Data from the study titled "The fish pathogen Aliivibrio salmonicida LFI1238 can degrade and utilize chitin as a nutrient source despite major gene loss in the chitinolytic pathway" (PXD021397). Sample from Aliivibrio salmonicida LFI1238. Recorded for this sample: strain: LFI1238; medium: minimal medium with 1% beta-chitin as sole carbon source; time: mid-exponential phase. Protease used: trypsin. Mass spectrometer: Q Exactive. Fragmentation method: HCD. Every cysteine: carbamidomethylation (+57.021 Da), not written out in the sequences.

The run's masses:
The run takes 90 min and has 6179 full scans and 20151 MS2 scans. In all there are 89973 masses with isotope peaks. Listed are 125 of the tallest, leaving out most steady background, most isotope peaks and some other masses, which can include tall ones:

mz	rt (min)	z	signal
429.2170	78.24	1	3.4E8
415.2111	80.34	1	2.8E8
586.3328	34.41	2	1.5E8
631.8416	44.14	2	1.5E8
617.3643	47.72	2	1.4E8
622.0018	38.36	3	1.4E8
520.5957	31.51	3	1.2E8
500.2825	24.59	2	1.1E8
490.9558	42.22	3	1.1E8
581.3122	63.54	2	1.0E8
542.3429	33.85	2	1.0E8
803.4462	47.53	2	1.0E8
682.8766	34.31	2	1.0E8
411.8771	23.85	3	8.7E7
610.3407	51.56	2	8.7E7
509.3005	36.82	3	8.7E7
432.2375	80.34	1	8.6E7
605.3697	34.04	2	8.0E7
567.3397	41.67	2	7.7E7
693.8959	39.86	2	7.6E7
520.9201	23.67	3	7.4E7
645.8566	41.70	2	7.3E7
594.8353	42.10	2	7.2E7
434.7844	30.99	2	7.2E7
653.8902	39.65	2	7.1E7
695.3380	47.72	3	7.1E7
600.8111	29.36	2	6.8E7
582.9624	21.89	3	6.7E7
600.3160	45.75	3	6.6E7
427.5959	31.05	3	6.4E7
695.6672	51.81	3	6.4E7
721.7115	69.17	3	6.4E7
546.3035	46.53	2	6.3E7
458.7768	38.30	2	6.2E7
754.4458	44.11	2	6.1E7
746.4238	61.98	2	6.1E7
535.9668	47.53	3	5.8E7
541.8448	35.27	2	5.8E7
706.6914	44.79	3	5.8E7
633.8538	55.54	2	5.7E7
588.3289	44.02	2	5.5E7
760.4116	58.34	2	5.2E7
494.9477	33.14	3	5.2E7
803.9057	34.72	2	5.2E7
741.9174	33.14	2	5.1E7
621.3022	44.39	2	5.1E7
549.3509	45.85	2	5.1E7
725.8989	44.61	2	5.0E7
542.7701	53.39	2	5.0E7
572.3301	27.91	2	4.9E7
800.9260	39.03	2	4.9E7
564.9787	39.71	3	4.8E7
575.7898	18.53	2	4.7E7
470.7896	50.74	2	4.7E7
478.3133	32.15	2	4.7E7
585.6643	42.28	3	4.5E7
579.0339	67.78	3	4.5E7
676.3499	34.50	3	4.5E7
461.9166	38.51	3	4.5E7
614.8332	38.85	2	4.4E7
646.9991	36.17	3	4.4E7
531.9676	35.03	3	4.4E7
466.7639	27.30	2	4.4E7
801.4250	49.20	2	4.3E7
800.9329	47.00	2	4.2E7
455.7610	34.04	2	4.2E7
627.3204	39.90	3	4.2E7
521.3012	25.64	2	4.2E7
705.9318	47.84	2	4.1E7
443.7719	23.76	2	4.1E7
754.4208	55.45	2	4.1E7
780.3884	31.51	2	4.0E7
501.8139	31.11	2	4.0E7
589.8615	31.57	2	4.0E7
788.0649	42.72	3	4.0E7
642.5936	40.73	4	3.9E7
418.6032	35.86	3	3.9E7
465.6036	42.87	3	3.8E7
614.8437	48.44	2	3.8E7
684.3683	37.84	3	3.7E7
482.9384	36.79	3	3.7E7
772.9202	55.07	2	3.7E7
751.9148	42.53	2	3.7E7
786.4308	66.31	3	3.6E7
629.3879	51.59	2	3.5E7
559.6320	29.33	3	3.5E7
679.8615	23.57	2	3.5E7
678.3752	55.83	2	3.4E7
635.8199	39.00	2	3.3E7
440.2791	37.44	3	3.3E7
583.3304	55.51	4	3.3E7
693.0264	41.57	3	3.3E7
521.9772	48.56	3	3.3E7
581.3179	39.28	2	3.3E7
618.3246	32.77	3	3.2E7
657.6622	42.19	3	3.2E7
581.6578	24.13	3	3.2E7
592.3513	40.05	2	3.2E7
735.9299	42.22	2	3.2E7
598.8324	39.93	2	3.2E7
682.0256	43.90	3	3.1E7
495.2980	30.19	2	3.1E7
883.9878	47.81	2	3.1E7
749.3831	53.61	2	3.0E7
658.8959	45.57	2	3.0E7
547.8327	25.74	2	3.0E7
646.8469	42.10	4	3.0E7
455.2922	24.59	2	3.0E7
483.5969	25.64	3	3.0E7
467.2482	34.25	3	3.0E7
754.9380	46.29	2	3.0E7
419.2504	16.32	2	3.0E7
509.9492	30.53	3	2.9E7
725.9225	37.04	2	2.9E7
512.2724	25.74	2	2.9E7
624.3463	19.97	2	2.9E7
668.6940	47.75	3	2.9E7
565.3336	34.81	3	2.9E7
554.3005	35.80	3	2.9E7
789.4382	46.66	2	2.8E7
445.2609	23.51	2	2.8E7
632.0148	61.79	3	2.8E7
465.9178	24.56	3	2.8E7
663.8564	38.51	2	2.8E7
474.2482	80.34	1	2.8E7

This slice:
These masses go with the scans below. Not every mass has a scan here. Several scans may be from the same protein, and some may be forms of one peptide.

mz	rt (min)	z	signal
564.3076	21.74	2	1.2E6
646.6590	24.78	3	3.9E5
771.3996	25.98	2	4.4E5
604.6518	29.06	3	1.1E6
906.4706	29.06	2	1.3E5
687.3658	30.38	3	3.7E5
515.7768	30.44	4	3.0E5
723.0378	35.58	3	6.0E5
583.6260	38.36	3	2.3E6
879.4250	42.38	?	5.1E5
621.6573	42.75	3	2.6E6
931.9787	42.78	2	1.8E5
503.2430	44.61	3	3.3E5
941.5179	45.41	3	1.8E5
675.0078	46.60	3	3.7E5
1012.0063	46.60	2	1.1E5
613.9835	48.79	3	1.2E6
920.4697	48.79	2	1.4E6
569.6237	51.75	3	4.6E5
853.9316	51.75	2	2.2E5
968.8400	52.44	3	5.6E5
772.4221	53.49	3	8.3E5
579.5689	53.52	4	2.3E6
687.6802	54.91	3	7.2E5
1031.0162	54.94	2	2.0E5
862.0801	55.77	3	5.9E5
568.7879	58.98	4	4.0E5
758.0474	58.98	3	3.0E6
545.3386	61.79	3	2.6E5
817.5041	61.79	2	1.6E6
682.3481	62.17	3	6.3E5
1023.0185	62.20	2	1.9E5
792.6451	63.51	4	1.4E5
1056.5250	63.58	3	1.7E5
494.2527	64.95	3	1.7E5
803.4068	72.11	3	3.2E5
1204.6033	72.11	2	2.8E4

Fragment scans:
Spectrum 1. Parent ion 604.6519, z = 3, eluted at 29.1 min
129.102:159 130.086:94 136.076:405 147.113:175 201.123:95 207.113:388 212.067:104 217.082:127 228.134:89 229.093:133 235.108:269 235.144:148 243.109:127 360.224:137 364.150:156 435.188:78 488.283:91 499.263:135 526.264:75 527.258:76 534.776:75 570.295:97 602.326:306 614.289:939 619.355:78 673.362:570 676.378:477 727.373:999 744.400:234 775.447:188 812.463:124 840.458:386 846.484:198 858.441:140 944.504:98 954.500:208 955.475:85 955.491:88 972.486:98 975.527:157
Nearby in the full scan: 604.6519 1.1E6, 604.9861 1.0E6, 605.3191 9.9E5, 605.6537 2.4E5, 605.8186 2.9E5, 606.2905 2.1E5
Candidates, best first: {"NRIDDLLNNAANQNVK": "99%"}
From: NAD-dependent malic enzyme (maeA, B6EK11)
Peaks accounted for:
129.102 159 y_1-H2O
130.086 94 y_1-NH3
136.076 405 unassigned
147.113 175 y_1
201.123 95 unassigned
207.113 388 unassigned
212.067 104 unassigned
217.082 127 unassigned
228.134 89 LN internal
229.093 133 NN internal
235.108 269 unassigned
235.144 148 unassigned
243.109 127 NQ internal
360.224 137 y_3
364.150 156 unassigned
435.188 78 unassigned
488.283 91 y_4
499.263 135 b_4
526.264 75 b_9-NH3(2+)
527.258 76 unassigned
534.776 75 b_9(2+)
570.295 97 b_10(2+)
602.326 306 y_5
614.289 939 b_5
619.355 78 unassigned
673.362 570 y_6
676.378 477 unassigned
727.373 999 b_6
744.400 234 y_7
775.447 188 unassigned
812.463 124 a_7
840.458 386 b_7
846.484 198 unassigned
858.441 140 y_8
944.504 98 unassigned
954.500 208 b_8
955.475 85 unassigned
955.491 88 unassigned
972.486 98 y_9
975.527 157 unassigned

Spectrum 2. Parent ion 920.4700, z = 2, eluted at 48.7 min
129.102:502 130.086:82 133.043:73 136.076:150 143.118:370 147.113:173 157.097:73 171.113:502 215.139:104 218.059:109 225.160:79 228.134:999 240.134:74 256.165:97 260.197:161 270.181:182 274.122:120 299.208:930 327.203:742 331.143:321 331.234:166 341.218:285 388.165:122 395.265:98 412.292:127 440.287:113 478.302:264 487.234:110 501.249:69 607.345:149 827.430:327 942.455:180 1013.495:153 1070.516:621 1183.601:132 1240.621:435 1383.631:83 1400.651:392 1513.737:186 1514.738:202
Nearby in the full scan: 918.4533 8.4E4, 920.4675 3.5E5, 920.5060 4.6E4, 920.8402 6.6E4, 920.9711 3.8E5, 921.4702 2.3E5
Candidates, best first: {"AVGVICGLGADGYEFALK": "99%"}
From: 3-dehydroquinate dehydratase (aroQ, B6ENA0)
Peaks accounted for:
129.102 502 y_1-H2O
130.086 82 y_1-NH3
133.043 73 immonium C(cam)
136.076 150 immonium Y
143.118 370 a_2
147.113 173 y_1
157.097 73 VG internal
171.113 502 b_2
215.139 104 unassigned
218.059 109 CG internal
225.160 79 unassigned
228.134 999 b_3
240.134 74 unassigned
256.165 97 VGV internal
260.197 161 y_2
270.181 182 GVI internal
274.122 120 IC internal
299.208 930 a_4
327.203 742 b_4
331.143 321 ICG internal
331.234 166 y_3
341.218 285 unassigned
388.165 122 CGLG internal
395.265 98 unassigned
412.292 127 a_5
440.287 113 b_5
478.302 264 y_4
487.234 110 unassigned
501.249 69 unassigned
607.345 149 y_5
827.430 327 unassigned
942.455 180 y_8
1013.495 153 unassigned
1070.516 621 unassigned
1183.601 132 y_11
1240.621 435 y_12
1383.631 83 y_13-NH3
1400.651 392 y_13
1513.737 186 y_14
1514.738 202 y_14 13C

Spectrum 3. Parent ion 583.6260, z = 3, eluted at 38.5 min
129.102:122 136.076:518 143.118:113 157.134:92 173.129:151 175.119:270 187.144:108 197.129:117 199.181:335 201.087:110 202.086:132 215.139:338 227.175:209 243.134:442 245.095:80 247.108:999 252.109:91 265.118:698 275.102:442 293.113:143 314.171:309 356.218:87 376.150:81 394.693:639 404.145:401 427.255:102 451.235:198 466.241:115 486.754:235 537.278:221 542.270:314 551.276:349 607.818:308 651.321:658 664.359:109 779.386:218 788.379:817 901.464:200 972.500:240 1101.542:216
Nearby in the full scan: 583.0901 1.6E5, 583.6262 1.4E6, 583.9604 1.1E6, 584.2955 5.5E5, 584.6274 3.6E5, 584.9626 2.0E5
Candidates, best first: {"EYELIEAIHNAYQR": "99%"}
From: 3-dehydroquinate dehydratase (aroQ, B6ENA0)
Peaks accounted for:
129.102 122 unassigned
136.076 518 immonium Y
143.118 113 unassigned
157.134 92 unassigned
173.129 151 unassigned
175.119 270 y_1
187.144 108 unassigned
197.129 117 unassigned
199.181 335 LI-CO internal
201.087 110 EA internal
202.086 132 unassigned
215.139 338 EL-CO internal
227.175 209 LI internal
243.134 442 EL internal
245.095 80 unassigned
247.108 999 unassigned
252.109 91 HN internal
265.118 698 a_2
275.102 442 b_2-H2O
293.113 143 b_2
314.171 309 IEA internal
356.218 87 ELI internal
376.150 81 unassigned
394.693 639 y_6(2+)
404.145 401 b_3-H2O
427.255 102 LIEA internal
451.235 198 y_7(2+)
466.241 115 y_3
486.754 235 y_8(2+)
537.278 221 y_4
542.270 314 y_9-H2O(2+)
551.276 349 y_9(2+)
607.818 308 y_10(2+)
651.321 658 y_5
664.359 109 y_11(2+)
779.386 218 unassigned
788.379 817 y_6
901.464 200 y_7
972.500 240 y_8
1101.542 216 y_9

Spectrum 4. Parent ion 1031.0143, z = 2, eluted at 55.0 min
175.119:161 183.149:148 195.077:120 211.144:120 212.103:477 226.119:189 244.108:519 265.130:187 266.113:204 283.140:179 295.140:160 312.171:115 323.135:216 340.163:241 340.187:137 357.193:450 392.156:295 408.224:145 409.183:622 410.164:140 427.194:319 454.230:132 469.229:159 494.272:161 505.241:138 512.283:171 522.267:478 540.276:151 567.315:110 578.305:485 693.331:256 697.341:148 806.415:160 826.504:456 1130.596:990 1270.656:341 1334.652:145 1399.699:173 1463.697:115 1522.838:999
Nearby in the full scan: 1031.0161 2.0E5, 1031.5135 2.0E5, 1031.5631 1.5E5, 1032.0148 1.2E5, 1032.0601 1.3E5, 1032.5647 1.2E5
Candidates, best first: {"WGLLQEGM(+15.99)PNLLDFQQR": "99%"}
From: NAD-dependent malic enzyme (maeA, B6EK11)
Peaks accounted for:
175.119 161 y_1
183.149 148 unassigned
195.077 120 unassigned
211.144 120 unassigned
212.103 477 unassigned
226.119 189 unassigned
244.108 519 b_2
265.130 187 unassigned
266.113 204 unassigned
283.140 179 unassigned
295.140 160 unassigned
312.171 115 unassigned
323.135 216 unassigned
340.163 241 unassigned
340.187 137 unassigned
357.193 450 b_3
392.156 295 unassigned
408.224 145 unassigned
409.183 622 unassigned
410.164 140 unassigned
427.194 319 unassigned
454.230 132 unassigned
469.229 159 unassigned
494.272 161 unassigned
505.241 138 unassigned
512.283 171 unassigned
522.267 478 unassigned
540.276 151 unassigned
567.315 110 unassigned
578.305 485 y_4
693.331 256 y_5
697.341 148 unassigned
806.415 160 y_6
826.504 456 unassigned
1130.596 990 y_9
1270.656 341 y_11-CH4SO
1334.652 145 y_11
1399.699 173 y_12-CH4SO
1463.697 115 y_12
1522.838 999 unassigned
Another precursor seems to contribute: NPAGSIPLEEVEPIENILK (2+, m/z 1031.56): 212.10 (b_2); 283.14 (b_3); 340.16 (b_4); 427.19 (b_5); 540.28 (b_6); 826.50 (y_7); 1522.84 (y_13)

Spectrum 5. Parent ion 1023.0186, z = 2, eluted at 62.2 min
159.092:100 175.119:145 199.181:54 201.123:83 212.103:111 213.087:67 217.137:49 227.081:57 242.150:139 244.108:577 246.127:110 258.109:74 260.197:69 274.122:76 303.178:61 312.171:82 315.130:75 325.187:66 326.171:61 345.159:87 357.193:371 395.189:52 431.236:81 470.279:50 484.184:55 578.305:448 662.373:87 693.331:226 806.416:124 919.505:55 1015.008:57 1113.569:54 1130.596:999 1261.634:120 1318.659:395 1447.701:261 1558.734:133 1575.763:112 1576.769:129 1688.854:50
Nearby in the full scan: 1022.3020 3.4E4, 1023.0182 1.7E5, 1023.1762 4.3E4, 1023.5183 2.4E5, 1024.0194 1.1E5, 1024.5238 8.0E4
Relative to scan 4, this peptide measures about 15.99 Da lighter. Recurring here: that scan's b_2, b_3, y_1, y_4, y_5, y_6 and y_9. Shifted by that mass: scan 4's y_11 to 1318.66, y_12 to 1447.70.
Candidates, best first: {"WGLLQEGMPNLLDFQQR": "99%"}
From: NAD-dependent malic enzyme (maeA, B6EK11)
Peaks accounted for:
159.092 100 immonium W
175.119 145 y_1
199.181 54 unassigned
201.123 83 unassigned
212.103 111 PN internal
213.087 67 unassigned
217.137 49 unassigned
227.081 57 unassigned
242.150 139 LQ internal
244.108 577 b_2
246.127 110 unassigned
258.109 74 QE internal
260.197 69 unassigned
274.122 76 unassigned
303.178 61 y_2
312.171 82 unassigned
315.130 75 QEG internal
325.187 66 PNL internal
326.171 61 unassigned
345.159 87 unassigned
357.193 371 b_3
395.189 52 unassigned
431.236 81 y_3
470.279 50 b_4
484.184 55 unassigned
578.305 448 y_4
662.373 87 unassigned
693.331 226 y_5
806.416 124 y_6
919.505 55 y_7
1015.008 57 unassigned
1113.569 54 y_9-NH3
1130.596 999 y_9
1261.634 120 y_10
1318.659 395 y_11
1447.701 261 y_12
1558.734 133 y_13-NH3
1575.763 112 y_13
1576.769 129 y_13 13C
1688.854 50 y_14

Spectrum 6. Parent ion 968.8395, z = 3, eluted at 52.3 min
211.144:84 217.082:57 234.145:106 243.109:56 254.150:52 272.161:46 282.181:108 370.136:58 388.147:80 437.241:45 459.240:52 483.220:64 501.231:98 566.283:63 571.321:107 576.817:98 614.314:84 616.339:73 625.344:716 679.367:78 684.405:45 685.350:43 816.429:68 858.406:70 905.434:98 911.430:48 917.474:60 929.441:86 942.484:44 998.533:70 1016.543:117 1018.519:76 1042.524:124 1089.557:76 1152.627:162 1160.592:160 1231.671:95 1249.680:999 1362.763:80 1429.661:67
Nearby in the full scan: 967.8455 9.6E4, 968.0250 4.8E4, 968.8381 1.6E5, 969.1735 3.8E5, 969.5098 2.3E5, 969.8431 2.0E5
Candidates, best first: {"ALSECSPLAIN(+0.98)GSGALLPPLEEIHTVSK": "80%", "something unlisted": "20%"}
From: NAD-dependent malic enzyme (maeA, B6EK11), if the peptide is right
Peaks accounted for:
211.144 84 PL internal
217.082 57 SE internal
234.145 106 y_2
243.109 56 unassigned
254.150 52 b_3-H2O
272.161 46 b_3
282.181 108 PLA internal
370.136 58 unassigned
388.147 80 unassigned
437.241 45 PPLE internal
459.240 52 unassigned
483.220 64 unassigned
501.231 98 unassigned
566.283 63 PPLEE internal
571.321 107 y_5
576.817 98 y_10(2+)
614.314 84 unassigned
616.339 73 y_11-H2O(2+)
625.344 716 y_11(2+)
679.367 78 PPLEEI internal
684.405 45 y_6
685.350 43 unassigned
816.429 68 unassigned
858.406 70 b_8
905.434 98 unassigned
911.430 48 b_9-H2O
917.474 60 unassigned
929.441 86 b_9
942.484 44 y_8
998.533 70 unassigned
1016.543 117 unassigned
1018.519 76 unassigned
1042.524 124 b_10
1089.557 76 unassigned
1152.627 162 y_10
1160.592 160 unassigned
1231.671 95 y_11-H2O
1249.680 999 y_11
1362.763 80 y_12
1429.661 67 b_15

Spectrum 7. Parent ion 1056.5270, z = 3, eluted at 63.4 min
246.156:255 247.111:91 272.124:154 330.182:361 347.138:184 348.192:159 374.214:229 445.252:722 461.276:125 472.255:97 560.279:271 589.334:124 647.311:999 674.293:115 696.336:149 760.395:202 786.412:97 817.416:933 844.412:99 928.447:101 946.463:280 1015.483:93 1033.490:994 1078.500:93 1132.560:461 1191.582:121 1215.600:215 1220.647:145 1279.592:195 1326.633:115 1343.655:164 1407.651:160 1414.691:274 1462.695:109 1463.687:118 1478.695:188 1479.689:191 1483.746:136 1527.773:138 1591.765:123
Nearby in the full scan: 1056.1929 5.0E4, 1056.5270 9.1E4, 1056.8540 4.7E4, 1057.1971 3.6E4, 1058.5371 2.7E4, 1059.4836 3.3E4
Candidates, best first: {"VTFLGAGSAGCGIAEAIIAQM(+15.99)VSEGISDAQAR with an M+1 precursor": "99%"}
From: NAD-dependent malic enzyme (maeA, B6EK11)
Peaks accounted for:
246.156 255 y_2
247.111 91 M(+15.99)V internal
272.124 154 AEA internal
330.182 361 b_3-H2O
347.138 184 AQM(+15.99) internal
348.192 159 b_3
374.214 229 y_3
445.252 722 y_4
461.276 125 b_4
472.255 97 unassigned
560.279 271 y_5
589.334 124 b_6
647.311 999 y_6
674.293 115 unassigned
696.336 149 unassigned
760.395 202 y_7
786.412 97 b_9-H2O
817.416 933 y_8
844.412 99 y_16-NH3(2+)
928.447 101 y_9-H2O
946.463 280 y_9
1015.483 93 y_10-H2O
1033.490 994 y_10
1078.500 93 b_12
1132.560 461 y_11
1191.582 121 b_13
1215.600 215 y_12-CH4SO
1220.647 145 unassigned
1279.592 195 y_12
1326.633 115 unassigned
1343.655 164 y_13-CH4SO
1407.651 160 y_13
1414.691 274 y_14-CH4SO
1462.695 109 b_16
1463.687 118 b_16 13C
1478.695 188 y_14
1479.689 191 y_14 13C
1483.746 136 unassigned
1527.773 138 y_15-CH4SO
1591.765 123 y_15

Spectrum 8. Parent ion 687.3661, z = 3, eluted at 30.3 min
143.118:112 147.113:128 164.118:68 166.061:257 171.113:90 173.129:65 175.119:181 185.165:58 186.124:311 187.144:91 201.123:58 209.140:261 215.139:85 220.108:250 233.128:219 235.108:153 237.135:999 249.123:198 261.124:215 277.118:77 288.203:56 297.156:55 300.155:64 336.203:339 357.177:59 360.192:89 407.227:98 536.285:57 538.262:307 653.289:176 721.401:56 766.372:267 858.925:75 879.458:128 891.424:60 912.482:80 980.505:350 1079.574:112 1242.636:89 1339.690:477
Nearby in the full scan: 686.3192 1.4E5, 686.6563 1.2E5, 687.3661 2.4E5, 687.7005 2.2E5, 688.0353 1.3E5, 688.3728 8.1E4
Candidates, best first: {"VHVAEGKPYVTILDYAER": "99%"}
From: Universal stress protein (uspF, B6EL34)
Peaks accounted for:
143.118 112 VA-CO internal
147.113 128 unassigned
164.118 68 unassigned
166.061 257 unassigned
171.113 90 VA internal
173.129 65 VT-CO internal
175.119 181 y_1
185.165 58 unassigned
186.124 311 GK internal
187.144 91 TI-CO internal
201.123 58 VT internal
209.140 261 a_2
215.139 85 TI internal
220.108 250 unassigned
233.128 219 unassigned
235.108 153 YA internal
237.135 999 b_2
249.123 198 unassigned
261.124 215 y_4-NH3(2+)
277.118 77 unassigned
288.203 56 unassigned
297.156 55 b_6(2+)
300.155 64 VAE internal
336.203 339 b_3
357.177 59 VAEG internal
360.192 89 PYV internal
407.227 98 unassigned
536.285 57 b_5
538.262 307 y_4
653.289 176 y_5
721.401 56 b_7
766.372 267 y_6
858.925 75 unassigned
879.458 128 y_7
891.424 60 unassigned
912.482 80 y_16(2+)
980.505 350 y_8
1079.574 112 y_9
1242.636 89 y_10
1339.690 477 y_11

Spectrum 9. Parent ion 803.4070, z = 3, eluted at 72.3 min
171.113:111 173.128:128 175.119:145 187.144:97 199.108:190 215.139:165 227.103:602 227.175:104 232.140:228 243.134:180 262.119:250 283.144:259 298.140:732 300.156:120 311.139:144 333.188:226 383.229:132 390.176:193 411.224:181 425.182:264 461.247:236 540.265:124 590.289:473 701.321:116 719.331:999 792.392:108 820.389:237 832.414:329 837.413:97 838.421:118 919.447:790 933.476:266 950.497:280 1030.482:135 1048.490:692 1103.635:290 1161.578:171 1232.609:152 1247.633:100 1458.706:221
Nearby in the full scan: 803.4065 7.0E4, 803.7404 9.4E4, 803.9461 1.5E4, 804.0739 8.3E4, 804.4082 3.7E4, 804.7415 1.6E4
Candidates, best first: {"YFNLEGLLPEAIESIEEQTGR": "99%"}
From: NAD-dependent malic enzyme (maeA, B6EK11)
Peaks accounted for:
171.113 111 GL internal
173.128 128 unassigned
175.119 145 y_1
187.144 97 unassigned
199.108 190 PE-CO internal
215.139 165 LE-CO internal
227.103 602 PE internal
227.175 104 LL internal
232.140 228 y_2
243.134 180 LE internal
262.119 250 FN internal
283.144 259 a_2
298.140 732 PEA internal
300.156 120 LEG internal
311.139 144 b_2
333.188 226 y_3
383.229 132 unassigned
390.176 193 unassigned
411.224 181 LPEA internal
425.182 264 b_3
461.247 236 y_4
540.265 124 PEAIE internal
590.289 473 y_5
701.321 116 y_6-H2O
719.331 999 y_6
792.392 108 unassigned
820.389 237 b_7-NH3
832.414 329 y_7
837.413 97 b_7
838.421 118 unassigned
919.447 790 y_8
933.476 266 b_8-NH3
950.497 280 b_8
1030.482 135 y_9-H2O
1048.490 692 y_9
1103.635 290 unassigned
1161.578 171 y_10
1232.609 152 y_11
1247.633 100 b_11
1458.706 221 y_13

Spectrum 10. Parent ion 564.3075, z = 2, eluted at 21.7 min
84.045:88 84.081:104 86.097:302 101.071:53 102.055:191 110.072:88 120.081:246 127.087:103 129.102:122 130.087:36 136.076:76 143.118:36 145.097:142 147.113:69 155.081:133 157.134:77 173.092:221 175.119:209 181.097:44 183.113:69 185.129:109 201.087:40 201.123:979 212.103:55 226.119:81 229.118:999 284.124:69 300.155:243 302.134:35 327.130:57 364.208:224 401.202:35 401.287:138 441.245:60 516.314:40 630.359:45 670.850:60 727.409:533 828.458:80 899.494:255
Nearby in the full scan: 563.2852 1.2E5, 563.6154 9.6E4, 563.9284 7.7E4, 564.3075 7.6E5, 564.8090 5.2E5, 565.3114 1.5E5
Candidates, best first: {"VEATPNDIIR": "99%"}
From: NAD-dependent malic enzyme (maeA, B6EK11)
Peaks accounted for:
84.045 88 immonium E-H2O
84.081 104 unassigned
86.097 302 immonium L/I
101.071 53 unassigned
102.055 191 immonium E
110.072 88 unassigned
120.081 246 unassigned
127.087 103 unassigned
129.102 122 unassigned
130.087 36 unassigned
136.076 76 unassigned
143.118 36 unassigned
145.097 142 AT-CO internal
147.113 69 unassigned
155.081 133 AT-H2O internal
157.134 77 unassigned
173.092 221 AT internal
175.119 209 y_1
181.097 44 unassigned
183.113 69 unassigned
185.129 109 unassigned
201.087 40 EA internal
201.123 979 a_2
212.103 55 PN internal
226.119 81 unassigned
229.118 999 b_2
284.124 69 EAT-H2O internal
300.155 243 b_3
302.134 35 EAT internal
327.130 57 PND internal
364.208 224 y_6(2+)
401.202 35 b_4
401.287 138 y_3
441.245 60 y_8-H2O(2+)
516.314 40 y_4
630.359 45 y_5
670.850 60 unassigned
727.409 533 y_6
828.458 80 y_7
899.494 255 y_8

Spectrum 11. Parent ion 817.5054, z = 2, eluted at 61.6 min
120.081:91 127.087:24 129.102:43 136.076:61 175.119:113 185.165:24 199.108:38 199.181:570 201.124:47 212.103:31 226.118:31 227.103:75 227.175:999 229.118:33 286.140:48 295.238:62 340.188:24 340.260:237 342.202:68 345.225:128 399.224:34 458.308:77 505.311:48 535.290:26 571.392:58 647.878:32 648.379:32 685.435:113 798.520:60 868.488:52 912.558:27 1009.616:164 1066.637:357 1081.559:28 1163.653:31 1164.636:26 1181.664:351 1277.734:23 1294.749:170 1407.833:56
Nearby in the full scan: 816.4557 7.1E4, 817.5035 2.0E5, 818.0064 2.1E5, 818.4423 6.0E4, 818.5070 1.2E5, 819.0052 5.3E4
Candidates, best first: {"ILILN(+0.98)GPNLNLLGLR": "99%"}
From: 3-dehydroquinate dehydratase (aroQ, B6ENA0)
Peaks accounted for:
120.081 91 unassigned
127.087 24 unassigned
129.102 43 unassigned
136.076 61 unassigned
175.119 113 y_1
185.165 24 unassigned
199.108 38 unassigned
199.181 570 a_2
201.124 47 LN(+0.98)-CO internal
212.103 31 PN internal
226.118 31 unassigned
227.103 75 unassigned
227.175 999 b_2
229.118 33 LN(+0.98) internal
286.140 48 LN(+0.98)G internal
295.238 62 unassigned
340.188 24 unassigned
340.260 237 b_3
342.202 68 ILN(+0.98) internal
345.225 128 y_3
399.224 34 ILN(+0.98)G internal
458.308 77 y_4
505.311 48 y_9(2+)
535.290 26 unassigned
571.392 58 y_5
647.878 32 y_12(2+)
648.379 32 y_12(2+) 13C
685.435 113 y_6
798.520 60 y_7
868.488 52 unassigned
912.558 27 y_8
1009.616 164 y_9
1066.637 357 y_10
1081.559 28 unassigned
1163.653 31 unassigned
1164.636 26 y_11-NH3
1181.664 351 y_11
1277.734 23 unassigned
1294.749 170 y_12
1407.833 56 y_13

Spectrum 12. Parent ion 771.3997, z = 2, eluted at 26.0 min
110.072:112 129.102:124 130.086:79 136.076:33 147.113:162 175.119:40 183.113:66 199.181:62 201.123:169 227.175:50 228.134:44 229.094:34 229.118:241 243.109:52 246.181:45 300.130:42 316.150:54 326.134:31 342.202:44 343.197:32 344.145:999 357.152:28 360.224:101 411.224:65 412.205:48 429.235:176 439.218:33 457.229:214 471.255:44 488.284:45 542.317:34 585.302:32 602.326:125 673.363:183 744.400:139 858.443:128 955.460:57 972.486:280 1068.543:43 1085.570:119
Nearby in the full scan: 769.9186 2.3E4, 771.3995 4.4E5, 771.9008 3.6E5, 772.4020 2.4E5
Against scan 1, the neutral mass is about 270.15 Da lighter. The peaks in common include that scan's y_1, y_3, y_4, y_5, y_6, y_7, y_8 and y_9. Moved by the same mass: scan 1's b_4 to 229.12 (b_2 here), b_5 to 344.15 (b_3 here), b_6 to 457.23 (b_4 here).
Candidates, best first: {"IDDLLNNAANQNVK": "99%"}
From: NAD-dependent malic enzyme (maeA, B6EK11)
Peaks accounted for:
110.072 112 unassigned
129.102 124 y_1-H2O
130.086 79 y_1-NH3
136.076 33 unassigned
147.113 162 y_1
175.119 40 unassigned
183.113 66 unassigned
199.181 62 LL-CO internal
201.123 169 a_2
227.175 50 LL internal
228.134 44 LN internal
229.094 34 NN internal
229.118 241 b_2
243.109 52 NQ internal
246.181 45 y_2
300.130 42 NNA internal
316.150 54 a_3
326.134 31 b_3-H2O
342.202 44 DLL internal
343.197 32 y_3-NH3
344.145 999 b_3
357.152 28 NQN internal
360.224 101 y_3
411.224 65 unassigned
412.205 48 unassigned
429.235 176 a_4
439.218 33 b_4-H2O
457.229 214 b_4
471.255 44 y_4-NH3
488.284 45 y_4
542.317 34 unassigned
585.302 32 y_5-NH3
602.326 125 y_5
673.363 183 y_6
744.400 139 y_7
858.443 128 y_8
955.460 57 y_9-NH3
972.486 280 y_9
1068.543 43 y_10-NH3
1085.570 119 y_10

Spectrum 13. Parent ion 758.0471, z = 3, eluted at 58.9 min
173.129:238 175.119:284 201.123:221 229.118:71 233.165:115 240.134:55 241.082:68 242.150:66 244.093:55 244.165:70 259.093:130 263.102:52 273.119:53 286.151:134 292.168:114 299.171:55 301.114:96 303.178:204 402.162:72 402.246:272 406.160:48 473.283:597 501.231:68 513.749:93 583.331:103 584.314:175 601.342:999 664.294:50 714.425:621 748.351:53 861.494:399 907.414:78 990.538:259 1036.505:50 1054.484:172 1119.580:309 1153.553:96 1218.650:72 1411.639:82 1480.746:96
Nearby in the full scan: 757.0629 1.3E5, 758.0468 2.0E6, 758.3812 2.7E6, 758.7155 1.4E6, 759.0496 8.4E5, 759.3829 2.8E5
Candidates, best first: {"VTGNEYKDFVEEFIQAVQR": "99%"}
From: NAD-dependent malic enzyme (maeA, B6EK11)
Peaks accounted for:
173.129 238 a_2
175.119 284 y_1
201.123 221 b_2
229.118 71 VE internal
233.165 115 unassigned
240.134 55 b_3-H2O
241.082 68 EE-H2O internal
242.150 66 IQ internal
244.093 55 NE internal
244.165 70 unassigned
259.093 130 EE internal
263.102 52 DF internal
273.119 53 TGN internal
286.151 134 y_2-NH3
292.168 114 YK internal
299.171 55 QAV internal
301.114 96 GNE internal
303.178 204 y_2
402.162 72 TGNE internal
402.246 272 y_3
406.160 48 EEF internal
473.283 597 y_4
501.231 68 b_5
513.749 93 unassigned
583.331 103 unassigned
584.314 175 y_5-NH3
601.342 999 y_5
664.294 50 b_6
714.425 621 y_6
748.351 53 unassigned
861.494 399 y_7
907.414 78 b_8
990.538 259 y_8
1036.505 50 y_17(2+)
1054.484 172 b_9
1119.580 309 y_9
1153.553 96 b_10
1218.650 72 y_10
1411.639 82 b_12
1480.746 96 y_12

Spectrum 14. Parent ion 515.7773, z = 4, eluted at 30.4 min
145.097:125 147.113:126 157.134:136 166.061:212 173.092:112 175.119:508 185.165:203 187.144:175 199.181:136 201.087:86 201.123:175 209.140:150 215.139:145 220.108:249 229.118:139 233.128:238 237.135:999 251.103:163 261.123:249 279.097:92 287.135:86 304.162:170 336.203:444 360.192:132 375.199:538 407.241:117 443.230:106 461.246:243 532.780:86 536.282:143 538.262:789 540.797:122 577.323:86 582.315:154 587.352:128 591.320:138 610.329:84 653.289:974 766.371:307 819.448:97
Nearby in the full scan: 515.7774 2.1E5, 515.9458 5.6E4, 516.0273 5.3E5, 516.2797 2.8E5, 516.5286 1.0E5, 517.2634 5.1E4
The same neutral mass as scan 8, in a different charge state and at about the same time. The peaks in common include that scan's b_2, b_3, b_5, y_1, y_4, y_5 and y_6.
Candidates, best first: {"VHVAEGKPYVTILDYAER": "99%"}
From: Universal stress protein (uspF, B6EL34)
Peaks accounted for:
145.097 125 unassigned
147.113 126 unassigned
157.134 136 unassigned
166.061 212 unassigned
173.092 112 AE-CO internal
175.119 508 y_1
185.165 203 unassigned
187.144 175 TI-CO internal
199.181 136 unassigned
201.087 86 AE internal
201.123 175 VT internal
209.140 150 a_2
215.139 145 TI internal
220.108 249 unassigned
229.118 139 LD internal
233.128 238 unassigned
237.135 999 b_2
251.103 163 DY-CO internal
261.123 249 y_4-NH3(2+)
279.097 92 DY internal
287.135 86 y_2-NH3
304.162 170 y_2
336.203 444 b_3
360.192 132 PYV internal
375.199 538 y_3
407.241 117 b_4
443.230 106 unassigned
461.246 243 unassigned
532.780 86 unassigned
536.282 143 b_5
538.262 789 y_4
540.797 122 b_10(2+)
577.323 86 unassigned
582.315 154 b_11-H2O(2+)
587.352 128 unassigned
591.320 138 b_11(2+)
610.329 84 unassigned
653.289 974 y_5
766.371 307 y_6
819.448 97 unassigned

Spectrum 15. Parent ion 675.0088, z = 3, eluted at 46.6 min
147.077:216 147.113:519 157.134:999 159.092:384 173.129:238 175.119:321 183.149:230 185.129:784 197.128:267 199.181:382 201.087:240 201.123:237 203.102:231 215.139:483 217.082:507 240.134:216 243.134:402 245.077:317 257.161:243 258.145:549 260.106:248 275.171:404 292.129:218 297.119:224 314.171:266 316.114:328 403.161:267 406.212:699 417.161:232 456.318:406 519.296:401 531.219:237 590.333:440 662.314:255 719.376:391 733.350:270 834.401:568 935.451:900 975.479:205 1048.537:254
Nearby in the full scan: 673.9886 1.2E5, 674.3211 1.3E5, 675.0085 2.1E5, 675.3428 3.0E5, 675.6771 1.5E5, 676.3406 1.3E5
Candidates, best first: {"AIEQGYALEITDEALMQK": "99%"}
From: NAD-dependent malic enzyme (maeA, B6EK11)
Peaks accounted for:
147.077 216 unassigned
147.113 519 y_1
157.134 999 a_2
159.092 384 unassigned
173.129 238 unassigned
175.119 321 unassigned
183.149 230 unassigned
185.129 784 b_2
197.128 267 IT-H2O internal
199.181 382 unassigned
201.087 240 EA internal
201.123 237 unassigned
203.102 231 unassigned
215.139 483 IT internal
217.082 507 TD internal
240.134 216 unassigned
243.134 402 IE internal
245.077 317 DE internal
257.161 243 y_2-H2O
258.145 549 y_2-NH3
260.106 248 MQ internal
275.171 404 y_2
292.129 218 GYA internal
297.119 224 unassigned
314.171 266 b_3
316.114 328 DEA internal
403.161 267 unassigned
406.212 699 y_3
417.161 232 TDEA internal
456.318 406 unassigned
519.296 401 y_4
531.219 237 unassigned
590.333 440 y_5
662.314 255 b_6
719.376 391 y_6
733.350 270 b_7
834.401 568 y_7
935.451 900 y_8
975.479 205 b_9
1048.537 254 y_9

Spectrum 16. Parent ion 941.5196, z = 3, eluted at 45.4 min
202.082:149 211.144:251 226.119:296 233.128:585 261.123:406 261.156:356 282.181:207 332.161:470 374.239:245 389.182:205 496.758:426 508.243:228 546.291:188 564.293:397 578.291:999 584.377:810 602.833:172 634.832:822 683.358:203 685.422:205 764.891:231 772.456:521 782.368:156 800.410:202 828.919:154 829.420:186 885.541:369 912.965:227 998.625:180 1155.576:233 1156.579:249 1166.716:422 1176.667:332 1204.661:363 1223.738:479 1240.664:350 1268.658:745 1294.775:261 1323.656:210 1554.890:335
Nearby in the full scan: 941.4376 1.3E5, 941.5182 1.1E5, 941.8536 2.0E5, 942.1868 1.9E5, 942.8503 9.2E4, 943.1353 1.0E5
Candidates, best first: {"M(+15.99)NNHIRPLYIPYAGPALLSTPLLNK": "99%"}
From: NAD-dependent malic enzyme (maeA, B6EK11)
Peaks accounted for:
202.082 149 unassigned
211.144 251 PL internal
226.119 296 AGP internal
233.128 585 PY-CO internal
261.123 406 PY internal
261.156 356 y_2
282.181 207 PAL internal
332.161 470 PYA internal
374.239 245 y_3
389.182 205 PYAG internal
496.758 426 b_8(2+)
508.243 228 unassigned
546.291 188 unassigned
564.293 397 unassigned
578.291 999 b_9(2+)
584.377 810 y_5
602.833 172 unassigned
634.832 822 b_10(2+)
683.358 203 b_11(2+)
685.422 205 y_6
764.891 231 b_12(2+)
772.456 521 y_7
782.368 156 b_6
800.410 202 b_13(2+)
828.919 154 b_14(2+)
829.420 186 b_14(2+) 13C
885.541 369 y_8
912.965 227 b_16(2+)
998.625 180 y_9
1155.576 233 b_9
1156.579 249 b_9 13C
1166.716 422 y_11
1176.667 332 unassigned
1204.661 363 b_10-CH4SO
1223.738 479 y_12
1240.664 350 a_10
1268.658 745 b_10
1294.775 261 y_13
1323.656 210 unassigned
1554.890 335 y_15

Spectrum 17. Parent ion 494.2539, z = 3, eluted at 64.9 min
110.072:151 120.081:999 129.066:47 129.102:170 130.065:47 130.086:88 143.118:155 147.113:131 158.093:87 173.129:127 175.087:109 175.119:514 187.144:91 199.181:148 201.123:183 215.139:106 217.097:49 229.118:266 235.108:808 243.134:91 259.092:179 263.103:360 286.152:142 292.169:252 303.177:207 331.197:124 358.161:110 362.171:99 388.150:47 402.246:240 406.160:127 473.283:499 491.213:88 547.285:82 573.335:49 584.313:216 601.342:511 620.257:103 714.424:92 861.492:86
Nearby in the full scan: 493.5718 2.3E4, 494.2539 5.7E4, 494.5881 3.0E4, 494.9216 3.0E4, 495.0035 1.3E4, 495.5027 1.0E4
Against scan 13, this peptide measures about 791.38 Da lighter. Shared peaks include that scan's y_1, y_2, y_3, y_4, y_5, y_6 and y_7. Shifted by that mass: scan 13's b_9 to 263.10 (b_2 here), b_10 to 362.17 (b_3 here), b_12 to 620.26 (b_5 here).
Candidates, best first: {"DFVEEFIQAVQR": "99%"}
From: NAD-dependent malic enzyme (maeA, B6EK11)
Peaks accounted for:
110.072 151 unassigned
120.081 999 immonium F
129.066 47 unassigned
129.102 170 unassigned
130.065 47 unassigned
130.086 88 unassigned
143.118 155 unassigned
147.113 131 unassigned
158.093 87 y_1-NH3
173.129 127 unassigned
175.087 109 unassigned
175.119 514 y_1
187.144 91 unassigned
199.181 148 unassigned
201.123 183 VE-CO internal
215.139 106 unassigned
217.097 49 unassigned
229.118 266 VE internal
235.108 808 a_2
243.134 91 unassigned
259.092 179 EE internal
263.103 360 b_2
286.152 142 y_2-NH3
292.169 252 unassigned
303.177 207 y_2
331.197 124 unassigned
358.161 110 VEE internal
362.171 99 b_3
388.150 47 EEF-H2O internal
402.246 240 y_3
406.160 127 EEF internal
473.283 499 y_4
491.213 88 b_4
547.285 82 unassigned
573.335 49 unassigned
584.313 216 y_5-NH3
601.342 511 y_5
620.257 103 b_5
714.424 92 y_6
861.492 86 y_7

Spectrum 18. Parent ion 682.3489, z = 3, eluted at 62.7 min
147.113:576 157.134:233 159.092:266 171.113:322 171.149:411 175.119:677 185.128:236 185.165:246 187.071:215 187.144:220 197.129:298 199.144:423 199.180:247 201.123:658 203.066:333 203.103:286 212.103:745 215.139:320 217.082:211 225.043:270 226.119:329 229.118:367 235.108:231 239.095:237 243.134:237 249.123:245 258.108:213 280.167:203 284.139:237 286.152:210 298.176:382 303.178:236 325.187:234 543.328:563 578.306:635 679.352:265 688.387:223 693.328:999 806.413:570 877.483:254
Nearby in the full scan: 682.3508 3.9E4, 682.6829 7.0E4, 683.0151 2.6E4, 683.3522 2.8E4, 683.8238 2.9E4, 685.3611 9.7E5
Same neutral mass as scan 5, at another charge and at about the same time. Recurring here: that scan's y_1, y_2, y_4, y_5 and y_6.
Candidates, best first: {"WGLLQEGMPNLLDFQQR": "90%"}
From: NAD-dependent malic enzyme (maeA, B6EK11)
Peaks accounted for:
147.113 576 unassigned
157.134 233 unassigned
159.092 266 immonium W
171.113 322 unassigned
171.149 411 unassigned
175.119 677 y_1
185.128 236 unassigned
185.165 246 unassigned
187.071 215 unassigned
187.144 220 unassigned
197.129 298 unassigned
199.144 423 unassigned
199.180 247 unassigned
201.123 658 unassigned
203.066 333 unassigned
203.103 286 unassigned
212.103 745 unassigned
215.139 320 unassigned
217.082 211 unassigned
225.043 270 unassigned
226.119 329 unassigned
229.118 367 unassigned
235.108 231 unassigned
239.095 237 unassigned
243.134 237 unassigned
249.123 245 unassigned
258.108 213 unassigned
280.167 203 unassigned
284.139 237 unassigned
286.152 210 y_2-NH3
298.176 382 unassigned
303.178 236 y_2
325.187 234 PNL internal
543.328 563 unassigned
578.306 635 y_4
679.352 265 unassigned
688.387 223 unassigned
693.328 999 y_5
806.413 570 y_6
877.483 254 unassigned

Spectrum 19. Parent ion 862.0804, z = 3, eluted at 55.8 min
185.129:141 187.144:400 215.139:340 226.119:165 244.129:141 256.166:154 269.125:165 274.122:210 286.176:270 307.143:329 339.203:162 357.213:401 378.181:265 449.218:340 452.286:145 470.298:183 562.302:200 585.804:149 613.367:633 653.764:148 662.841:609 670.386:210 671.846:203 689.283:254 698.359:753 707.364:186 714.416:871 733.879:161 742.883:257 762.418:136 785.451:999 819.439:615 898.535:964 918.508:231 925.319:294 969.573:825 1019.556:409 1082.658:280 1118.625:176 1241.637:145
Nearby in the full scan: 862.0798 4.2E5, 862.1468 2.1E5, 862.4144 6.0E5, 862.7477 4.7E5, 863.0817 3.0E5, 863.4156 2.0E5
Candidates, best first: {"ICCFNDDIQGTAAVTVGSLLAACK": "90%"}
From: NAD-dependent malic enzyme (maeA, B6EK11)
Peaks accounted for:
185.129 141 unassigned
187.144 400 unassigned
215.139 340 unassigned
226.119 165 TAA-H2O internal
244.129 141 TAA internal
256.166 154 LAA internal
269.125 165 unassigned
274.122 210 b_2
286.176 270 unassigned
307.143 329 y_2
339.203 162 unassigned
357.213 401 VTVG internal
378.181 265 y_3
449.218 340 y_4
452.286 145 unassigned
470.298 183 unassigned
562.302 200 y_5
585.804 149 unassigned
613.367 633 unassigned
653.764 148 unassigned
662.841 609 unassigned
670.386 210 unassigned
671.846 203 unassigned
689.283 254 unassigned
698.359 753 unassigned
707.364 186 unassigned
714.416 871 unassigned
733.879 161 unassigned
742.883 257 unassigned
762.418 136 y_7
785.451 999 unassigned
819.439 615 y_8
898.535 964 unassigned
918.508 231 y_9
925.319 294 b_7
969.573 825 unassigned
1019.556 409 y_10
1082.658 280 unassigned
1118.625 176 y_11
1241.637 145 unassigned

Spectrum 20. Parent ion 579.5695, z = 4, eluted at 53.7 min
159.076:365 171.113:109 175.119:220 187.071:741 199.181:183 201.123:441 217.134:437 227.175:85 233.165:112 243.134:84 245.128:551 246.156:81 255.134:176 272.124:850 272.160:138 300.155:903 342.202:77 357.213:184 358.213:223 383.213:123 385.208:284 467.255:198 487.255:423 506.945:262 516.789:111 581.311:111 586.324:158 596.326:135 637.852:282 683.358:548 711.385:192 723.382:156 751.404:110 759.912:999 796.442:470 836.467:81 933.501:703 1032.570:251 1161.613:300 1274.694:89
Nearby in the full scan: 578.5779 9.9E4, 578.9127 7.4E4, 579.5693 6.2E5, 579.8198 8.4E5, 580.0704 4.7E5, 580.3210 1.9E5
Candidates, best first: {"DALLGVDIPFIEVHLSNVHAR": "99%"}
From: 3-dehydroquinate dehydratase (aroQ, B6ENA0)
Peaks accounted for:
159.076 365 a_2
171.113 109 LG internal
175.119 220 y_1
187.071 741 b_2
199.181 183 LL-CO internal
201.123 441 LS internal
217.134 437 PF-CO internal
227.175 85 LL internal
233.165 112 unassigned
243.134 84 IE internal
245.128 551 PF internal
246.156 81 y_2
255.134 176 unassigned
272.124 850 GVD internal
272.160 138 a_3
300.155 903 b_3
342.202 77 IEV internal
357.213 184 unassigned
358.213 223 IPF internal
383.213 123 y_3
385.208 284 LGVD internal
467.255 198 y_8(2+)
487.255 423 PFIE internal
506.945 262 y_13(3+)
516.789 111 y_9(2+)
581.311 111 y_10(2+)
586.324 158 PFIEV internal
596.326 135 y_5
637.852 282 y_11(2+)
683.358 548 y_6
711.385 192 y_12(2+)
723.382 156 PFIEVH internal
751.404 110 b_14-H2O(2+)
759.912 999 y_13(2+)
796.442 470 y_7
836.467 81 unassigned
933.501 703 y_8
1032.570 251 y_9
1161.613 300 y_10
1274.694 89 y_11

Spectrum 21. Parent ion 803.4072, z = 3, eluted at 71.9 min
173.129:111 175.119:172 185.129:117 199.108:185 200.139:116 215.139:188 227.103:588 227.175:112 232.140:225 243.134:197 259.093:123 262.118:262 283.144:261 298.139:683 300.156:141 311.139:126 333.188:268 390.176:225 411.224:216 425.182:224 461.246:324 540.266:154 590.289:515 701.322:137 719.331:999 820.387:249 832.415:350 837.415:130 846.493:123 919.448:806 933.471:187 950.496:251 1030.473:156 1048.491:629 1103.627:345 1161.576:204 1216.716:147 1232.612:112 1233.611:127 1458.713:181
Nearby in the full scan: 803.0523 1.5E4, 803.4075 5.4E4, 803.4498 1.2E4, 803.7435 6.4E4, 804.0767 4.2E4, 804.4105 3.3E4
Same precursor as scan 9 and at about the same time. The peaks in common include that scan's y_5, y_6, y_7, y_8, y_9, y_10, y_11 and y_13.
Candidates, best first: {"YFNLEGLLPEAIESIEEQTGR": "99%"}
From: NAD-dependent malic enzyme (maeA, B6EK11)
Peaks accounted for:
173.129 111 unassigned
175.119 172 y_1
185.129 117 AI internal
199.108 185 PE-CO internal
200.139 116 unassigned
215.139 188 LE-CO internal
227.103 588 PE internal
227.175 112 LL internal
232.140 225 y_2
243.134 197 LE internal
259.093 123 EE internal
262.118 262 FN internal
283.144 261 a_2
298.139 683 PEA internal
300.156 141 LEG internal
311.139 126 b_2
333.188 268 y_3
390.176 225 unassigned
411.224 216 LPEA internal
425.182 224 b_3
461.246 324 y_4
540.266 154 PEAIE internal
590.289 515 y_5
701.322 137 y_6-H2O
719.331 999 y_6
820.387 249 b_7-NH3
832.415 350 y_7
837.415 130 b_7
846.493 123 unassigned
919.448 806 y_8
933.471 187 b_8-NH3
950.496 251 b_8
1030.473 156 y_9-H2O
1048.491 629 y_9
1103.627 345 unassigned
1161.576 204 y_10
1216.716 147 unassigned
1232.612 112 y_11
1233.611 127 y_11 13C
1458.713 181 y_13

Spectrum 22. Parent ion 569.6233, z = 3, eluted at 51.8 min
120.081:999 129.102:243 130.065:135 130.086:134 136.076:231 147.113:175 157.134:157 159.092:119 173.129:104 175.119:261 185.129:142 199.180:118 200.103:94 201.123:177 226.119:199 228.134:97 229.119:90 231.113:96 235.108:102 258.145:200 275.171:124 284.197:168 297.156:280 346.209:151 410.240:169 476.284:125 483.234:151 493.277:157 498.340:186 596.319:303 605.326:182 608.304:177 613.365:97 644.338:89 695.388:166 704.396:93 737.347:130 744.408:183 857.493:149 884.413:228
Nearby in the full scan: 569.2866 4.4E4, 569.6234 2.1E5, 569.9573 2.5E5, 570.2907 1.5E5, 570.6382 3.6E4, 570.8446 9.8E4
Candidates, best first: {"WPQALVQFEDFAQK": "99%"}
From: NAD-dependent malic enzyme (maeA, B6EK11)
Peaks accounted for:
120.081 999 immonium F
129.102 243 y_1-H2O
130.065 135 unassigned
130.086 134 y_1-NH3
136.076 231 unassigned
147.113 175 y_1
157.134 157 AL-CO internal
159.092 119 immonium W
173.129 104 unassigned
175.119 261 unassigned
185.129 142 AL internal
199.180 118 unassigned
200.103 94 QA internal
201.123 177 unassigned
226.119 199 PQ internal
228.134 97 VQ internal
229.119 90 unassigned
231.113 96 unassigned
235.108 102 unassigned
258.145 200 y_2-NH3
275.171 124 y_2
284.197 168 ALV internal
297.156 280 PQA internal
346.209 151 y_3
410.240 169 PQAL internal
476.284 125 unassigned
483.234 151 b_4
493.277 157 y_4
498.340 186 unassigned
596.319 303 b_5
605.326 182 unassigned
608.304 177 y_5
613.365 97 unassigned
644.338 89 unassigned
695.388 166 b_6
704.396 93 unassigned
737.347 130 y_6
744.408 183 unassigned
857.493 149 unassigned
884.413 228 y_7

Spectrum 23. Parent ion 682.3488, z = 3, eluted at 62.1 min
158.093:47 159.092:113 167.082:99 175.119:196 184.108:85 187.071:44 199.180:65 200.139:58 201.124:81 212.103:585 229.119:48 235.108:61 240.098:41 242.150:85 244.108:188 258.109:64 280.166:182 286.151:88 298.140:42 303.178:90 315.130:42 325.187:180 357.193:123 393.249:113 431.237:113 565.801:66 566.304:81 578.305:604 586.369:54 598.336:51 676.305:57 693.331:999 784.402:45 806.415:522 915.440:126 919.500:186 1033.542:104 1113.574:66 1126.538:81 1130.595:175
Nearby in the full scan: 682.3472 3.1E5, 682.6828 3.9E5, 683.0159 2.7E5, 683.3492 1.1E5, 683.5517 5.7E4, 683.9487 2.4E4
The same precursor as scan 18. Shared peaks include that scan's y_1, y_2, y_4, y_5 and y_6.
Candidates, best first: {"WGLLQEGMPNLLDFQQR": "99%"}
From: NAD-dependent malic enzyme (maeA, B6EK11)
Peaks accounted for:
158.093 47 y_1-NH3
159.092 113 immonium W
167.082 99 unassigned
175.119 196 y_1
184.108 85 PN-CO internal
187.071 44 EG internal
199.180 65 unassigned
200.139 58 unassigned
201.124 81 LD-CO internal
212.103 585 PN internal
229.119 48 LD internal
235.108 61 unassigned
240.098 41 QE-H2O internal
242.150 85 LQ internal
244.108 188 b_2
258.109 64 QE internal
280.166 182 unassigned
286.151 88 y_2-NH3
298.140 42 unassigned
303.178 90 y_2
315.130 42 QEG internal
325.187 180 PNL internal
357.193 123 b_3
393.249 113 unassigned
431.237 113 y_3
565.801 66 y_9(2+)
566.304 81 y_9(2+) 13C
578.305 604 y_4
586.369 54 unassigned
598.336 51 b_5
676.305 57 y_5-NH3
693.331 999 y_5
784.402 45 b_7
806.415 522 y_6
915.440 126 b_8
919.500 186 y_7
1033.542 104 y_8
1113.574 66 y_9-NH3
1126.538 81 b_10
1130.595 175 y_9

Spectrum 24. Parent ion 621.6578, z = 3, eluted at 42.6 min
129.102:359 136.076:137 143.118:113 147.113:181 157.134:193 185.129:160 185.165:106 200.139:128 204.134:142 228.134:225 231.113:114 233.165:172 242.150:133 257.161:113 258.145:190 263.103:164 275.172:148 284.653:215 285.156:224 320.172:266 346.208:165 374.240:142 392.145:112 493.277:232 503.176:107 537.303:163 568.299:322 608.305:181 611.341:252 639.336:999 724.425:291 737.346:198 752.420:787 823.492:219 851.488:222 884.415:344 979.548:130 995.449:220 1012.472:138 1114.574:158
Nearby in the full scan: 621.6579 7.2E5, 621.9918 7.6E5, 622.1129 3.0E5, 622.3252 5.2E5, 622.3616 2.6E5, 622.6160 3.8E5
Relative to scan 22, this peptide measures about 156.10 Da heavier. Recurring here: scan 22's y_1, y_2, y_3, y_4, y_5, y_6 and y_7. Shifted by that mass: that scan's b_4 to 639.34 (b_5 here), b_5 to 752.42 (b_6 here), b_6 to 851.49 (b_7 here).
Candidates, best first: {"RWPQALVQFEDFAQK": "99%"}
From: NAD-dependent malic enzyme (maeA, B6EK11)
Peaks accounted for:
129.102 359 y_1-H2O
136.076 137 unassigned
143.118 113 unassigned
147.113 181 y_1
157.134 193 AL-CO internal
185.129 160 AL internal
185.165 106 unassigned
200.139 128 VQ-CO internal
204.134 142 unassigned
228.134 225 VQ internal
231.113 114 unassigned
233.165 172 unassigned
242.150 133 unassigned
257.161 113 y_2-H2O
258.145 190 y_2-NH3
263.103 164 DF internal
275.172 148 y_2
284.653 215 b_4(2+)
285.156 224 unassigned
320.172 266 b_5(2+)
346.208 165 y_3
374.240 142 unassigned
392.145 112 FED internal
493.277 232 y_4
503.176 107 unassigned
537.303 163 unassigned
568.299 322 b_4
608.305 181 y_5
611.341 252 a_5
639.336 999 b_5
724.425 291 a_6
737.346 198 y_6
752.420 787 b_6
823.492 219 a_7
851.488 222 b_7
884.415 344 y_7
979.548 130 b_8
995.449 220 y_8-NH3
1012.472 138 y_8
1114.574 158 unassigned

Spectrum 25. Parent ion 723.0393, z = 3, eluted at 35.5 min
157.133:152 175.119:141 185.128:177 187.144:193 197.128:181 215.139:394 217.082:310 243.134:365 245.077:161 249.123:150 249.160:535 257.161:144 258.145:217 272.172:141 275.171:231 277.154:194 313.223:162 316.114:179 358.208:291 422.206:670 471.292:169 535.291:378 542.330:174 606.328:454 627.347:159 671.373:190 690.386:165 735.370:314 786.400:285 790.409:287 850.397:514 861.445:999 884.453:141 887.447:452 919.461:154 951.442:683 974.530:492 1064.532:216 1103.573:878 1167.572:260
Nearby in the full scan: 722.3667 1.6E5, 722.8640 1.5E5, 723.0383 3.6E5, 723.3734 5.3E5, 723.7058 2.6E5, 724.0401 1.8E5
Candidates, best first: {"KAIEQGYALEITDEALM(+15.99)QK": "99%"}
From: NAD-dependent malic enzyme (maeA, B6EK11)
Peaks accounted for:
157.133 152 AI-CO internal
175.119 141 unassigned
185.128 177 AI internal
187.144 193 IT-CO internal
197.128 181 IT-H2O internal
215.139 394 IT internal
217.082 310 TD internal
243.134 365 IE internal
245.077 161 DE internal
249.123 150 unassigned
249.160 535 unassigned
257.161 144 y_2-H2O
258.145 217 y_2-NH3
272.172 141 unassigned
275.171 231 y_2
277.154 194 b_5-NH3(2+)
313.223 162 b_3
316.114 179 DEA internal
358.208 291 y_3-CH4SO
422.206 670 y_3
471.292 169 y_4-CH4SO
535.291 378 y_4
542.330 174 y_5-CH4SO
606.328 454 y_5
627.347 159 b_6
671.373 190 y_6-CH4SO
690.386 165 unassigned
735.370 314 y_6
786.400 285 y_7-CH4SO
790.409 287 b_7
850.397 514 y_7
861.445 999 b_8
884.453 141 unassigned
887.447 452 y_8-CH4SO
919.461 154 unassigned
951.442 683 y_8
974.530 492 b_9
1064.532 216 y_9
1103.573 878 b_10
1167.572 260 unassigned

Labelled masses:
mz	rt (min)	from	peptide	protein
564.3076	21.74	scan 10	VEATPNDIIR	maeA
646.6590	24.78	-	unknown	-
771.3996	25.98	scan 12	IDDLLNNAANQNVK	maeA
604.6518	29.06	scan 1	NRIDDLLNNAANQNVK	maeA
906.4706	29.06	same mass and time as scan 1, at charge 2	NRIDDLLNNAANQNVK	maeA
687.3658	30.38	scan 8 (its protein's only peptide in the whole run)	VHVAEGKPYVTILDYAER	uspF (rests on one peptide)
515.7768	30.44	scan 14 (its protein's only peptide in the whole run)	VHVAEGKPYVTILDYAER	uspF (rests on one peptide)
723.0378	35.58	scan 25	KAIEQGYALEITDEALM(+15.99)QK	maeA
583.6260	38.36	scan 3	EYELIEAIHNAYQR	aroQ
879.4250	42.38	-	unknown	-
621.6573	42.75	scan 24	RWPQALVQFEDFAQK	maeA
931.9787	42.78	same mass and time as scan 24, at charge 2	RWPQALVQFEDFAQK	maeA
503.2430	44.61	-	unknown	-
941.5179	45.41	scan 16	M(+15.99)NNHIRPLYIPYAGPALLSTPLLNK	maeA
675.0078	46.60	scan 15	AIEQGYALEITDEALMQK	maeA
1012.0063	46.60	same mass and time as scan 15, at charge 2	AIEQGYALEITDEALMQK	maeA
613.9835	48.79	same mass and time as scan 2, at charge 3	AVGVICGLGADGYEFALK	aroQ
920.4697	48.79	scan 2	AVGVICGLGADGYEFALK	aroQ
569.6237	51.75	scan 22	WPQALVQFEDFAQK	maeA
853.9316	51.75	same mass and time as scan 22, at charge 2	WPQALVQFEDFAQK	maeA
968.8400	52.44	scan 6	ALSECSPLAIN(+0.98)GSGALLPPLEEIHTVSK (uncertain)	maeA, if the peptide is right
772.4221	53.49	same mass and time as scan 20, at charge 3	DALLGVDIPFIEVHLSNVHAR	aroQ
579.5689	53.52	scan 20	DALLGVDIPFIEVHLSNVHAR	aroQ
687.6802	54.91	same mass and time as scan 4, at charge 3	WGLLQEGM(+15.99)PNLLDFQQR	maeA
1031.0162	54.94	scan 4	WGLLQEGM(+15.99)PNLLDFQQR	maeA
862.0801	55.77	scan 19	ICCFNDDIQGTAAVTVGSLLAACK	maeA
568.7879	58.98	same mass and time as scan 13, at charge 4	VTGNEYKDFVEEFIQAVQR	maeA
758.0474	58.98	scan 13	VTGNEYKDFVEEFIQAVQR	maeA
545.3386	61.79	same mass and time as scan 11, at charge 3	ILILN(+0.98)GPNLNLLGLR	aroQ
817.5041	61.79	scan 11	ILILN(+0.98)GPNLNLLGLR	aroQ
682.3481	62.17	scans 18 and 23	WGLLQEGMPNLLDFQQR	maeA
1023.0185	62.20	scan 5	WGLLQEGMPNLLDFQQR	maeA
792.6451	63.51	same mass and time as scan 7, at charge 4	VTFLGAGSAGCGIAEAIIAQM(+15.99)VSEGISDAQAR with an M+1 precursor	maeA
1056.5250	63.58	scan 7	VTFLGAGSAGCGIAEAIIAQM(+15.99)VSEGISDAQAR with an M+1 precursor	maeA
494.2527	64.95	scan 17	DFVEEFIQAVQR	maeA
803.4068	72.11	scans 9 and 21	YFNLEGLLPEAIESIEEQTGR	maeA
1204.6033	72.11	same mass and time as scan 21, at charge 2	YFNLEGLLPEAIESIEEQTGR	maeA

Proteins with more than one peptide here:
- Scans 1, 4, 5, 7, 9, 10, 12, 13, 15, 16, 17, 18, 19, 21, 22, 23, 24 and 25: 14 peptides of NAD-dependent malic enzyme (maeA, B6EK11). These scans cover residues 1-25, 36-56, 130-145, 215-248, 261-284, 295-326, 335-351, 420-429 and 526-544 of its 562 residues. Scan 6 may belong here too.
- Scans 2, 3, 11 and 20: 4 peptides of 3-dehydroquinate dehydratase (aroQ, B6ENA0). These scans cover residues 7-21, 57-70, 90-110 and 123-140 of its 149 residues.